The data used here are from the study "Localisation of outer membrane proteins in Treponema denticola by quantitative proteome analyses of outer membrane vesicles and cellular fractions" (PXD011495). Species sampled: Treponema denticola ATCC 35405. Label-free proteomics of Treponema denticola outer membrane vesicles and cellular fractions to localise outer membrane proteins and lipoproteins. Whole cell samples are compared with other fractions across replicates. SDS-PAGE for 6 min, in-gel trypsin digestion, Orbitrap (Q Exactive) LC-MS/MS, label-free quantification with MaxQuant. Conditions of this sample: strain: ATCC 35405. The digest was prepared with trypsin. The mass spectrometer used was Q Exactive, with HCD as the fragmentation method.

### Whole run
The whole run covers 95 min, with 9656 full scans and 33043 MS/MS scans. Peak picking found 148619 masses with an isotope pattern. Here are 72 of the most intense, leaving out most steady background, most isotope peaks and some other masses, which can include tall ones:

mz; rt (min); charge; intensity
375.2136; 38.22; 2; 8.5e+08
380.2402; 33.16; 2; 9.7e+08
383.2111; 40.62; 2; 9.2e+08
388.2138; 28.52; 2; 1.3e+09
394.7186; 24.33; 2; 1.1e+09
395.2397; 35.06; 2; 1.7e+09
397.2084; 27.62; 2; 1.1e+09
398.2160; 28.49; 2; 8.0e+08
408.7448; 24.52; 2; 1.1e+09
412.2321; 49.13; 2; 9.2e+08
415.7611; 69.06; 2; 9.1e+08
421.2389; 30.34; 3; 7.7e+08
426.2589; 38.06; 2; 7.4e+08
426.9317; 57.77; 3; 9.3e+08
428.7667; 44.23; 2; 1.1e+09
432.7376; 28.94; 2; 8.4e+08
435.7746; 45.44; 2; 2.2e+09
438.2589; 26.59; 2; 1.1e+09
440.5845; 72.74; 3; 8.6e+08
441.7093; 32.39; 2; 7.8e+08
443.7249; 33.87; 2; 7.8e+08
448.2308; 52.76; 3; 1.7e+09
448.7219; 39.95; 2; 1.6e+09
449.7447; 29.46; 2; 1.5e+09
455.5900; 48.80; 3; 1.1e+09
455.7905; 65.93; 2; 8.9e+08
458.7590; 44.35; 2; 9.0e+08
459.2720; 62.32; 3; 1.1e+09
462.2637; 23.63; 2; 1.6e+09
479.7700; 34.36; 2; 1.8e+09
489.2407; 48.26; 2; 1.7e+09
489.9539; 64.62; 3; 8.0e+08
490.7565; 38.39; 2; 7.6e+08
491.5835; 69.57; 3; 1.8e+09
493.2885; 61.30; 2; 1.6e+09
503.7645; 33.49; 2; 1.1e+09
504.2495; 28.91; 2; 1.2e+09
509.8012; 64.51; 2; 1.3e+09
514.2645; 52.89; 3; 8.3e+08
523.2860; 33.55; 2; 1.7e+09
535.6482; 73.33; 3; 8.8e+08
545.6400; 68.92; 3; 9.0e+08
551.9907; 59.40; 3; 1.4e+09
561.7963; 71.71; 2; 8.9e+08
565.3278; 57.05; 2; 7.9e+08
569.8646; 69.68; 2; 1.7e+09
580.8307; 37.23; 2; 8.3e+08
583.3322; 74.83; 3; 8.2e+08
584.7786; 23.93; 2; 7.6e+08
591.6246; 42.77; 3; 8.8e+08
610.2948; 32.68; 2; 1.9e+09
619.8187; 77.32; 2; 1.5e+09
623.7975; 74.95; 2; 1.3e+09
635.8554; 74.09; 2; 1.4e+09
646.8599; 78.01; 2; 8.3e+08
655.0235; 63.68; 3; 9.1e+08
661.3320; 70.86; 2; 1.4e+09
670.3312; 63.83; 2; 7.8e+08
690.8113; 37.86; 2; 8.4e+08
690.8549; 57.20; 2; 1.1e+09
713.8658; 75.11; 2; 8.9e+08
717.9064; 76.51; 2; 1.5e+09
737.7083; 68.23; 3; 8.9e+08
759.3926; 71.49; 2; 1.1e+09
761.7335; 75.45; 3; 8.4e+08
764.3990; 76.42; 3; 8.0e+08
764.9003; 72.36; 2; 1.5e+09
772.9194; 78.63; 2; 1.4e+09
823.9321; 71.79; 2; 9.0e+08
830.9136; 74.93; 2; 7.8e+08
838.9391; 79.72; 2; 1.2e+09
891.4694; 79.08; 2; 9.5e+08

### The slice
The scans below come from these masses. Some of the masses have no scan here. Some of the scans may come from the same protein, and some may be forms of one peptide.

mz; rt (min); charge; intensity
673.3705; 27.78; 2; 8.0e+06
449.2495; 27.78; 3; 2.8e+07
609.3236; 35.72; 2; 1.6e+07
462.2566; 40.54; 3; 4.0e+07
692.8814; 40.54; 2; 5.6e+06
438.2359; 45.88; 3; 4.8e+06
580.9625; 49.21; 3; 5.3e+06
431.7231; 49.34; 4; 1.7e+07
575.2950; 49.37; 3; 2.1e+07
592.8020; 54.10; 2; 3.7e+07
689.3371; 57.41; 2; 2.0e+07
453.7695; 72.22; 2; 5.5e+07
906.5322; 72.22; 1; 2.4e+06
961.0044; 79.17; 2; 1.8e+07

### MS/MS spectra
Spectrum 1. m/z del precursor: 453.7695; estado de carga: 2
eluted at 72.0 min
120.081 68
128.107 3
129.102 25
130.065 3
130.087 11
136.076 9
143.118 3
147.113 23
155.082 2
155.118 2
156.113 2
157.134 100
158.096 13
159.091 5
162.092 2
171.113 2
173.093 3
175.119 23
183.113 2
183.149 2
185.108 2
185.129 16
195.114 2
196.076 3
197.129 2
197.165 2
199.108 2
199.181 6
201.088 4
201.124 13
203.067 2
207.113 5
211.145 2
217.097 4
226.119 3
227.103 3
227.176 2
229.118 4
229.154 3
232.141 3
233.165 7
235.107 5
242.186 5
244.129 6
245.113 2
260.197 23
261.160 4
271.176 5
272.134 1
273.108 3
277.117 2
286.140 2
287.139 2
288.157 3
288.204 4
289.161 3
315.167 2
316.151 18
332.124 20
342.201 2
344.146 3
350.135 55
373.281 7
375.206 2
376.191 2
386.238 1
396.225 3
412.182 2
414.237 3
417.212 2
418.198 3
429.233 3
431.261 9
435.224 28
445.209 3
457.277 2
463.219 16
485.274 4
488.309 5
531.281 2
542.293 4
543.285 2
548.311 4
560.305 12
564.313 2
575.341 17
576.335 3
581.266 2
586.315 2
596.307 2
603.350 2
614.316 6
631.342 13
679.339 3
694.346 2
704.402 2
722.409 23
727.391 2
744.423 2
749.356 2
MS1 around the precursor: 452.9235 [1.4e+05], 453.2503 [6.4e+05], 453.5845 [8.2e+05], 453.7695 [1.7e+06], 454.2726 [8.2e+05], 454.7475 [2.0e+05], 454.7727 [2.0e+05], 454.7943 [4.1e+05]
Putative peptide: ALFSDIIK
Certainty: near certain
Protein: VWFA domain-containing protein (TDE_0841, Q73PF8)
Labelled peaks: [(147.113, "y_1"), (260.197, "y_2"), (373.281, "y_3"), (488.309, "y_4"), (575.341, "y_5"), (722.409, "y_6"), (185.129, "b_2"), (129.102, "y_1-18"), (130.087, "y_1-17"), (242.186, "y_2-18"), (704.402, "y_6-18"), (157.134, "a_2"), (316.151, "SDI internal"), (332.124, "FSD-18 internal"), (342.201, "DII internal"), (350.135, "FSD internal"), (429.233, "SDII internal"), (463.219, "LFSD internal"), (120.081, "imm F")]

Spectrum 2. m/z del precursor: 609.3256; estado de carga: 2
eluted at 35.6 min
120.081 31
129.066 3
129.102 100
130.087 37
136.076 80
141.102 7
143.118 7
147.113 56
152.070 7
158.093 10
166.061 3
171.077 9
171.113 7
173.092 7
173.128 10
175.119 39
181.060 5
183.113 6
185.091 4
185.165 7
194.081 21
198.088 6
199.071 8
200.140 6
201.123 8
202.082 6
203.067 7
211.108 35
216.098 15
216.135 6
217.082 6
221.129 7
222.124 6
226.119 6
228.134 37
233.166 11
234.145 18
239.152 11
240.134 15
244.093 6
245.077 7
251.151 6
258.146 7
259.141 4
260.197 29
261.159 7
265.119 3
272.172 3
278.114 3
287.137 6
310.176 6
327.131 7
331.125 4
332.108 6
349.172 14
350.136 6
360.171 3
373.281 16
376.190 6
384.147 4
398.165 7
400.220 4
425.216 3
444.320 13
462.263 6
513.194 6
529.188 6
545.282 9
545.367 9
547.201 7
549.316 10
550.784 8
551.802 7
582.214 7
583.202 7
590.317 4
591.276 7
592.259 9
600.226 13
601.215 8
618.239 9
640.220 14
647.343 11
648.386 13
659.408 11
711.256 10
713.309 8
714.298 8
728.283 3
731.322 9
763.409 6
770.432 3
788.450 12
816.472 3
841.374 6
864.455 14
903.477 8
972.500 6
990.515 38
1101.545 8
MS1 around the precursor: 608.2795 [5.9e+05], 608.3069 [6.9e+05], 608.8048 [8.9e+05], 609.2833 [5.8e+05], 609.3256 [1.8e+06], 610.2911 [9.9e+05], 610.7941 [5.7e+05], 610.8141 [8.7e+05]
Putative peptide: VQSDENTALIK
Certainty: near certain
Protein: VWFA domain-containing protein (TDE_0841, Q73PF8)
Labelled peaks: [(147.113, "y_1"), (260.197, "y_2"), (373.281, "y_3"), (444.320, "y_4"), (545.367, "y_5"), (659.408, "y_6"), (788.450, "y_7"), (903.477, "y_8"), (990.515, "y_9"), (228.134, "b_2"), (129.102, "y_1-18"), (130.087, "y_1-17"), (972.500, "y_9-18"), (1101.545, "y_10-17"), (550.784, "y_10-18^2"), (211.108, "b_2-17"), (200.140, "a_2"), (287.137, "NTA internal"), (331.125, "QSD internal"), (332.108, "SDE internal"), (400.220, "NTAL internal")]

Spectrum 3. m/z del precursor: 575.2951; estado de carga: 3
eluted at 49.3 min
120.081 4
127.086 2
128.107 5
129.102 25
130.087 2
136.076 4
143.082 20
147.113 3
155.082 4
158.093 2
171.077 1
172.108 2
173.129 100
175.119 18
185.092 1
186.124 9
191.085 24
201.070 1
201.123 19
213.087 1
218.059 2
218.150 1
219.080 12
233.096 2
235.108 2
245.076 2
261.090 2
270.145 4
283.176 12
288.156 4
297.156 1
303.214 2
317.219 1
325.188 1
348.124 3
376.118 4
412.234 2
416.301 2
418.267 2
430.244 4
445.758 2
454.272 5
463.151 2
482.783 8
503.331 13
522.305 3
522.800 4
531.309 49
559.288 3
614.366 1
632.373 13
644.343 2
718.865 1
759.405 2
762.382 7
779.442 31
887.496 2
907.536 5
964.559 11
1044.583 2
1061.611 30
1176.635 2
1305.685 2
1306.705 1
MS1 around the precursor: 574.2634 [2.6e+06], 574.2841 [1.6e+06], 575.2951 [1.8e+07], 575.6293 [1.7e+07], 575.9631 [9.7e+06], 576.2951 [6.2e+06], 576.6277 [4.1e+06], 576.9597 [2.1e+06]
Putative peptide: SLSMEDPGKFESLKR
Certainty: near certain
Protein: VWFA domain-containing protein (TDE_0841, Q73PF8)
Labelled peaks: [(175.119, "y_1"), (303.214, "y_2"), (416.301, "y_3"), (503.331, "y_4"), (632.373, "y_5"), (779.442, "y_6"), (907.536, "y_7"), (454.272, "y_7^2"), (964.559, "y_8"), (482.783, "y_8^2"), (1061.611, "y_9"), (531.309, "y_9^2"), (1176.635, "y_10"), (1305.685, "y_11"), (718.865, "y_12^2"), (762.382, "y_13^2"), (201.123, "b_2"), (288.156, "b_3"), (158.093, "y_1-17"), (614.366, "y_5-18"), (445.758, "y_7-17^2"), (1044.583, "y_9-17"), (522.305, "y_9-18^2"), (522.800, "y_9-17^2"), (644.343, "y_11-18^2"), (270.145, "b_3-18"), (173.129, "a_2"), (127.086, "PG-28 internal"), (155.082, "PG internal"), (185.092, "DP-28 internal"), (186.124, "GK internal"), (191.085, "SM-28 internal"), (201.070, "SM-18 internal"), (213.087, "DP internal"), (219.080, "SM internal"), (233.096, "ME-28 internal"), (245.076, "ED internal"), (261.090, "ME internal"), (283.176, "PGK internal"), (348.124, "SME internal"), (376.118, "MED internal"), (430.244, "PGKF internal"), (463.151, "SMED internal"), (559.288, "PGKFE internal"), (120.081, "imm F")]

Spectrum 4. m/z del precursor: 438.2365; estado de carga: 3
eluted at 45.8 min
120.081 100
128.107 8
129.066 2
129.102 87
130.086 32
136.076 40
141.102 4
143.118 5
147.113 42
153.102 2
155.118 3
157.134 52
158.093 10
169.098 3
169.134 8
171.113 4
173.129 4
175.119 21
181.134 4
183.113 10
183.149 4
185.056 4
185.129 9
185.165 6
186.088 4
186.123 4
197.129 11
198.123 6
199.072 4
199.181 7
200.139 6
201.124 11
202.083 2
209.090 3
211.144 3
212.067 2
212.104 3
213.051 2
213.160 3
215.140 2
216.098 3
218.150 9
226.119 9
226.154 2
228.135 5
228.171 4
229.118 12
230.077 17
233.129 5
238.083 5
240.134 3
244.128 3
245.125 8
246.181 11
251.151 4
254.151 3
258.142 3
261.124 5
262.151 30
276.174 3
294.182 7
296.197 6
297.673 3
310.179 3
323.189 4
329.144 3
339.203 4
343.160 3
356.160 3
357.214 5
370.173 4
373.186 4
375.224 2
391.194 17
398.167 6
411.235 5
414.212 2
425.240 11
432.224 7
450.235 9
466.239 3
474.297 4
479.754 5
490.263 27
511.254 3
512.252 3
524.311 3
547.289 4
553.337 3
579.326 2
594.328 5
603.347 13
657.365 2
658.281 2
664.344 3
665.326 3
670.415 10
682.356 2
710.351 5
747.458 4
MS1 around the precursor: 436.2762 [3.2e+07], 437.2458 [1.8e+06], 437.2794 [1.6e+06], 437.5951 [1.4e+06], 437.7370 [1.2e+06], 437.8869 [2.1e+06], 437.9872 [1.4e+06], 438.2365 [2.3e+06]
Putative peptide: KFSSPYLVESR
Certainty: near certain
Protein: VWFA domain-containing protein (TDE_0841, Q73PF8)
Labelled peaks: [(175.119, "y_1"), (262.151, "y_2"), (391.194, "y_3"), (490.263, "y_4"), (603.347, "y_5"), (276.174, "b_2"), (450.235, "b_4"), (547.289, "b_5"), (710.351, "b_6"), (158.093, "y_1-17"), (245.125, "y_2-17"), (373.186, "y_3-18"), (682.356, "a_6"), (120.081, "imm F"), (136.076, "imm Y")]

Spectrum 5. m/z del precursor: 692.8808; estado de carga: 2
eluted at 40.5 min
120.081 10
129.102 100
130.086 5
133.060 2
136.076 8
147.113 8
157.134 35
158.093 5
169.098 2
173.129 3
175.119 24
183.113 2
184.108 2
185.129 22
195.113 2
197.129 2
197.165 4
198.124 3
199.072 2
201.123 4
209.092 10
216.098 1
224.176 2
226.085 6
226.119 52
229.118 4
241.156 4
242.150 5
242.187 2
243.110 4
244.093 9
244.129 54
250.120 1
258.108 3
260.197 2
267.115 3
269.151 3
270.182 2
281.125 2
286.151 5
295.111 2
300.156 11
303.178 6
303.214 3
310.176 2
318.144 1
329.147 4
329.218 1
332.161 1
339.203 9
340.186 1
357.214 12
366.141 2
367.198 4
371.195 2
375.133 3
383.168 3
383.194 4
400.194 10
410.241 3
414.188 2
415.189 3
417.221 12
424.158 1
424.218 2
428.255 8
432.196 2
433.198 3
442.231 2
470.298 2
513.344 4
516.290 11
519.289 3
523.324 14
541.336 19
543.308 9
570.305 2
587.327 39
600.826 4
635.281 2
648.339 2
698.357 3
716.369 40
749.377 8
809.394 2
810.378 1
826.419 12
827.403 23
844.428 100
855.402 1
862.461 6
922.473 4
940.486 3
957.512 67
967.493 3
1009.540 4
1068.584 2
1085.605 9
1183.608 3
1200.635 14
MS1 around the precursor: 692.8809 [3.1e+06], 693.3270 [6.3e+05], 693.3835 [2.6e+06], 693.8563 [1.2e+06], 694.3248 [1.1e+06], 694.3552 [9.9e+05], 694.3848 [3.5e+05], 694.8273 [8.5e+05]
Putative peptide: ALDKIQEAVNQR
Certainty: near certain
Protein: VWFA domain-containing protein (TDE_0841, Q73PF8)
Labelled peaks: [(175.119, "y_1"), (303.178, "y_2"), (417.221, "y_3"), (516.290, "y_4"), (587.327, "y_5"), (716.369, "y_6"), (844.428, "y_7"), (957.512, "y_8"), (1085.605, "y_9"), (543.308, "y_9^2"), (1200.635, "y_10"), (600.826, "y_10^2"), (185.129, "b_2"), (300.156, "b_3"), (428.255, "b_4"), (541.336, "b_5"), (158.093, "y_1-17"), (286.151, "y_2-17"), (400.194, "y_3-17"), (570.305, "y_5-17"), (698.357, "y_6-18"), (826.419, "y_7-18"), (827.403, "y_7-17"), (940.486, "y_8-17"), (1068.584, "y_9-17"), (1183.608, "y_10-17"), (410.241, "b_4-18"), (523.324, "b_5-18"), (157.134, "a_2"), (513.344, "a_5"), (201.123, "LD-28 internal"), (229.118, "LD internal"), (242.150, "IQ internal"), (242.187, "KI internal"), (243.110, "NQ internal"), (244.129, "DK internal"), (258.108, "QE internal"), (329.147, "QEA internal"), (357.214, "LDK internal"), (371.195, "IQE internal"), (442.231, "IQEA internal"), (470.298, "LDKI internal")]

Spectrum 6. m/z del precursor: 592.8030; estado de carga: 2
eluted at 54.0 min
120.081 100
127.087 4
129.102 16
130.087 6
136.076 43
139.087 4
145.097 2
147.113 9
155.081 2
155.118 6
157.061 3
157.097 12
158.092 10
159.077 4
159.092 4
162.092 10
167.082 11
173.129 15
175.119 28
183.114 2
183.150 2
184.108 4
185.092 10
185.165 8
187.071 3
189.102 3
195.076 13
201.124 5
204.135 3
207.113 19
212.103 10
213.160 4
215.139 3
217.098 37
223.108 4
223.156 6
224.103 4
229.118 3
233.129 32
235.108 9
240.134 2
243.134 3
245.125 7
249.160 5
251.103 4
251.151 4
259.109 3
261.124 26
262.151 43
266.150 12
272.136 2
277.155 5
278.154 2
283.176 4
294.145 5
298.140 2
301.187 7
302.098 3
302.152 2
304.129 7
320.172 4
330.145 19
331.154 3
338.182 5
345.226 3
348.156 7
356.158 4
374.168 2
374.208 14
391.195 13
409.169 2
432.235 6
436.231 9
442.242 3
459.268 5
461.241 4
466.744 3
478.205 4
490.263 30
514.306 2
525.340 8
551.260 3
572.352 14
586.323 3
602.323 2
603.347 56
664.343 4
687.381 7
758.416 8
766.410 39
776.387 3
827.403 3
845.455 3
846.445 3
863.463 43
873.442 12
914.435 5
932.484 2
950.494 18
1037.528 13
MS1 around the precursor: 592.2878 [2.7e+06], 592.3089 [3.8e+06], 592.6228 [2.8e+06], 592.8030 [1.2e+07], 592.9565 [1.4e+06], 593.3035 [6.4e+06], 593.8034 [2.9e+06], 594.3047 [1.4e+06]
Against scan 4, the neutral mass is about 128.10 Da lighter. The peaks in common include that scan's y_1, y_2, y_3, y_4 and y_5.
Putative peptide: FSSPYLVESR
Certainty: near certain
Protein: VWFA domain-containing protein (TDE_0841, Q73PF8)
Labelled peaks: [(175.119, "y_1"), (262.151, "y_2"), (391.195, "y_3"), (490.263, "y_4"), (603.347, "y_5"), (766.410, "y_6"), (863.463, "y_7"), (432.235, "y_7^2"), (950.494, "y_8"), (1037.528, "y_9"), (235.108, "b_2"), (158.092, "y_1-17"), (245.125, "y_2-17"), (374.168, "y_3-17"), (586.323, "y_5-17"), (845.455, "y_7-18"), (932.484, "y_8-18"), (466.744, "y_8-18^2"), (217.098, "b_2-18"), (304.129, "b_3-18"), (207.113, "a_2"), (294.145, "a_3"), (157.097, "SP-28 internal"), (167.082, "SP-18 internal"), (185.092, "SP internal"), (185.165, "LV-28 internal"), (213.160, "LV internal"), (229.118, "VE internal"), (233.129, "PY-28 internal"), (249.160, "YL-28 internal"), (261.124, "PY internal"), (277.155, "YL internal"), (330.145, "SPY-18 internal"), (348.156, "SPY internal"), (374.208, "PYL internal"), (461.241, "SPYL internal"), (602.323, "PYLVE internal"), (120.081, "imm F"), (136.076, "imm Y")]
Looks chimeric with: SLHIEGSHSYIDFNR, charge 3, m/z 592.29; its peaks: b_2 201.124, b_3 338.182, y_3 436.231, y_4 551.260, y_5 664.343, y_6 827.403, y_7 914.435

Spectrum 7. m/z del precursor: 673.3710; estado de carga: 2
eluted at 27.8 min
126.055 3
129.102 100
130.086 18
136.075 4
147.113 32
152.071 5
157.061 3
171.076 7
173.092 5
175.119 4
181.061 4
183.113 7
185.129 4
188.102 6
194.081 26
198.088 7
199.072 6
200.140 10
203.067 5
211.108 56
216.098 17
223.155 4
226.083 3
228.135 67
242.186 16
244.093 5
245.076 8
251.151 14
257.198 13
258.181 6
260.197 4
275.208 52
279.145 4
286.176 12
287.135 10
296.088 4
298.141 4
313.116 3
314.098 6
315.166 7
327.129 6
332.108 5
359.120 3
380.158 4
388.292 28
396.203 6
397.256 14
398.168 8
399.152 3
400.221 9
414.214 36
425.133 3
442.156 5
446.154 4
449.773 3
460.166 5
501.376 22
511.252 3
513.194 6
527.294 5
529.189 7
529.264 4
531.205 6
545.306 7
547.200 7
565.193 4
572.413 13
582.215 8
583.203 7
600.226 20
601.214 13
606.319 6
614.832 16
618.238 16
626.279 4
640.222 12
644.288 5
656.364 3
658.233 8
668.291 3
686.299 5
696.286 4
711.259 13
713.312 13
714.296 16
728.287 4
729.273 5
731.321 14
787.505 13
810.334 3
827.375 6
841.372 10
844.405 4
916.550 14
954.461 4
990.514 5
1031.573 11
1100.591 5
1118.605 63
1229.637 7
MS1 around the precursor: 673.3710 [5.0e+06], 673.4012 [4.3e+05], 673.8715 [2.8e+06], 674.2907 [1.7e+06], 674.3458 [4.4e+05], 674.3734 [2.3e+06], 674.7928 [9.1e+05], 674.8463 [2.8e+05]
Against scan 2, the neutral mass is about 128.09 Da heavier. Recurring here: scan 2's b_2 and y_1. Shifted by that mass: that scan's y_2 to 388.292 (y_3 here), y_3 to 501.376 (y_4 here), y_4 to 572.413 (y_5 here), y_6 to 787.505 (y_7 here), y_7 to 916.550 (y_8 here).
Putative peptide: VQSDENTALIKK
Certainty: near certain
Protein: VWFA domain-containing protein (TDE_0841, Q73PF8)
Labelled peaks: [(147.113, "y_1"), (275.208, "y_2"), (388.292, "y_3"), (501.376, "y_4"), (572.413, "y_5"), (787.505, "y_7"), (916.550, "y_8"), (1031.573, "y_9"), (1118.605, "y_10"), (228.135, "b_2"), (315.166, "b_3"), (129.102, "y_1-18"), (130.086, "y_1-17"), (257.198, "y_2-18"), (258.181, "y_2-17"), (449.773, "y_8-18^2"), (1100.591, "y_10-18"), (1229.637, "y_11-17"), (614.832, "y_11-18^2"), (211.108, "b_2-17"), (298.141, "b_3-17"), (200.140, "a_2"), (286.176, "TAL internal"), (287.135, "NTA internal"), (314.098, "SDE-18 internal"), (332.108, "SDE internal"), (359.120, "DEN internal"), (400.221, "NTAL internal"), (446.154, "SDEN internal"), (460.166, "QSDE internal")]

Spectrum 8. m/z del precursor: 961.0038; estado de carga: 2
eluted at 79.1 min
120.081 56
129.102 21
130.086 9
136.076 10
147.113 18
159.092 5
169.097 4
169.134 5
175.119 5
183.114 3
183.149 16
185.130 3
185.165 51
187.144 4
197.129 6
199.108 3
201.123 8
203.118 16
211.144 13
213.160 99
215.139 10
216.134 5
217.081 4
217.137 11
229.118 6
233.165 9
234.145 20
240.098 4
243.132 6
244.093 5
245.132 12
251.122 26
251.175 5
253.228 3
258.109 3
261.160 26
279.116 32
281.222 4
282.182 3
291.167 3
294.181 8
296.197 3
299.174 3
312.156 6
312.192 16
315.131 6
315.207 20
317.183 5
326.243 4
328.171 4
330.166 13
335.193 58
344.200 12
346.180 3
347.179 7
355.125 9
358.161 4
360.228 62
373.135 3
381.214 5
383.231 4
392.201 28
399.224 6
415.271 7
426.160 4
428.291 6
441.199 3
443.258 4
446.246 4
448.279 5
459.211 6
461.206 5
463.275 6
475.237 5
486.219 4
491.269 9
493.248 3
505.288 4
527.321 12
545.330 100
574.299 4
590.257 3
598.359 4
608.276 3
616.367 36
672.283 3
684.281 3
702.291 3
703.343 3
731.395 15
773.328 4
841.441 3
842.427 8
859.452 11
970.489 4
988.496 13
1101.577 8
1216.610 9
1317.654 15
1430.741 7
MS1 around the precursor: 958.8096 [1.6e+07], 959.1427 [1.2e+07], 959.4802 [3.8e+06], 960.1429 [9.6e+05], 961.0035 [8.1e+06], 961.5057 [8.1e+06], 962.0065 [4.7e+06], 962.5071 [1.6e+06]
Putative peptide: VLFMLTDLEQDAPITSK
Certainty: near certain
Protein: VWFA domain-containing protein (TDE_0841, Q73PF8)
Labelled peaks: [(147.113, "y_1"), (234.145, "y_2"), (335.193, "y_3"), (448.279, "y_4"), (545.330, "y_5"), (616.367, "y_6"), (731.395, "y_7"), (859.452, "y_8"), (988.496, "y_9"), (1101.577, "y_10"), (1216.610, "y_11"), (1317.654, "y_12"), (1430.741, "y_13"), (213.160, "b_2"), (360.228, "b_3"), (491.269, "b_4"), (129.102, "y_1-18"), (130.086, "y_1-17"), (216.134, "y_2-18"), (317.183, "y_3-18"), (527.321, "y_5-18"), (598.359, "y_6-18"), (841.441, "y_8-18"), (842.427, "y_8-17"), (970.489, "y_9-18"), (185.165, "a_2"), (463.275, "a_4"), (169.097, "AP internal"), (183.149, "PI-28 internal"), (187.144, "LT-28 internal"), (197.129, "LT-18 internal"), (201.123, "DL-28 internal"), (211.144, "PI internal"), (215.139, "LT internal"), (217.081, "TD internal"), (217.137, "ML-28 internal"), (229.118, "DL internal"), (233.165, "LF-28 internal"), (240.098, "EQ-18 internal"), (243.132, "LE internal"), (244.093, "QD internal"), (245.132, "ML internal"), (251.122, "FM-28 internal"), (258.109, "EQ internal"), (261.160, "LF internal"), (279.116, "FM internal"), (282.182, "API internal"), (294.181, "PIT-18 internal"), (312.156, "LTD-18 internal"), (312.192, "PIT internal"), (315.131, "QDA internal"), (328.171, "MLT-18 internal"), (330.166, "LTD internal"), (346.180, "MLT internal"), (355.125, "EQD-18 internal"), (358.161, "DLE internal"), (373.135, "EQD internal"), (383.231, "APIT internal"), (392.201, "LFM internal"), (399.224, "PITS internal"), (459.211, "TDLE internal"), (461.206, "MLTD internal"), (486.219, "DLEQ internal"), (493.248, "FMLT internal"), (505.288, "LFML internal"), (120.081, "imm F")]

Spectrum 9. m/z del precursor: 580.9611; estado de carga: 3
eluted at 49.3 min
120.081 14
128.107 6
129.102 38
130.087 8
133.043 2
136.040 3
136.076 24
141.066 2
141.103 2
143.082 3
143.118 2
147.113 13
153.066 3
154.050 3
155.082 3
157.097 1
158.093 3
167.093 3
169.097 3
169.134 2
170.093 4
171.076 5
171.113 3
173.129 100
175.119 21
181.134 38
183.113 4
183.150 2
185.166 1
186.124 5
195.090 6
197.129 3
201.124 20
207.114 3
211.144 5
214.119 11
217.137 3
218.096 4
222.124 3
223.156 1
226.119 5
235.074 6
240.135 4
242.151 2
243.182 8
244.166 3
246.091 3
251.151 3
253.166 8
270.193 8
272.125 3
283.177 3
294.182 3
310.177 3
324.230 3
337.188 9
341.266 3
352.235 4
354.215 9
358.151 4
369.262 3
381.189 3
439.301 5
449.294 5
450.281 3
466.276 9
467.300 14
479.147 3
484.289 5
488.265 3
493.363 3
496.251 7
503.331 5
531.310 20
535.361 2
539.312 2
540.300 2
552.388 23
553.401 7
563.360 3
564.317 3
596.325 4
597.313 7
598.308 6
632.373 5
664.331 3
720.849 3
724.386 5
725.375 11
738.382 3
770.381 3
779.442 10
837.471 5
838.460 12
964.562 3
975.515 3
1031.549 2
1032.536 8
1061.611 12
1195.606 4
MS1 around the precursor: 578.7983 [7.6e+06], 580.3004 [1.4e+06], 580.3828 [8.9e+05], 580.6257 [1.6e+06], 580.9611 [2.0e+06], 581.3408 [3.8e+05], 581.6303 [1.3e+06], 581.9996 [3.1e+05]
Putative peptide: SLSM[Oxidation]EDPGKFESLKR with an M+1 precursor
Certainty: near certain
Protein: VWFA domain-containing protein (TDE_0841, Q73PF8)
Labelled peaks: [(175.119, "y_1"), (503.331, "y_4"), (632.373, "y_5"), (779.442, "y_6"), (964.562, "y_8"), (1061.611, "y_9"), (531.310, "y_9^2"), (770.381, "y_13^2"), (201.124, "b_2"), (158.093, "y_1-17"), (738.382, "y_13-64^2"), (183.113, "b_2-18"), (173.129, "a_2"), (283.177, "PGK internal"), (479.147, "SM[Oxidation]ED internal"), (120.081, "imm F")]

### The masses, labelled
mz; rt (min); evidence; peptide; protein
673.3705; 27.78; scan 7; VQSDENTALIKK; VWFA domain-containing protein (Q73PF8)
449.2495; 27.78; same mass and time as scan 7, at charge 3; VQSDENTALIKK; VWFA domain-containing protein (Q73PF8)
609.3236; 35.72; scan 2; VQSDENTALIK; VWFA domain-containing protein (Q73PF8)
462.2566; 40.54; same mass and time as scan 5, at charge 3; ALDKIQEAVNQR; VWFA domain-containing protein (Q73PF8)
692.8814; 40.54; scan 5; ALDKIQEAVNQR; VWFA domain-containing protein (Q73PF8)
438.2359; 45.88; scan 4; KFSSPYLVESR; VWFA domain-containing protein (Q73PF8)
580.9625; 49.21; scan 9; SLSM[Oxidation]EDPGKFESLKR with an M+1 precursor; VWFA domain-containing protein (Q73PF8)
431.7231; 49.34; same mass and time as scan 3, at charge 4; SLSMEDPGKFESLKR; VWFA domain-containing protein (Q73PF8)
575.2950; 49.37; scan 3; SLSMEDPGKFESLKR; VWFA domain-containing protein (Q73PF8)
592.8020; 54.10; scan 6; FSSPYLVESR; VWFA domain-containing protein (Q73PF8)
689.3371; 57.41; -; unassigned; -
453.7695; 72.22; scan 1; ALFSDIIK; VWFA domain-containing protein (Q73PF8)
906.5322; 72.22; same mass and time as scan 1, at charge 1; ALFSDIIK; VWFA domain-containing protein (Q73PF8)
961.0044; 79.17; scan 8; VLFMLTDLEQDAPITSK; VWFA domain-containing protein (Q73PF8)

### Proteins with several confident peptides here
- Scans 1, 2, 3, 4, 5, 6, 7, 8 and 9: 8 peptides of VWFA domain-containing protein (TDE_0841, Q73PF8). These scans cover residues 38-52, 114-125, 133-149, 156-166, 192-199 and 206-217 of its 220 residues.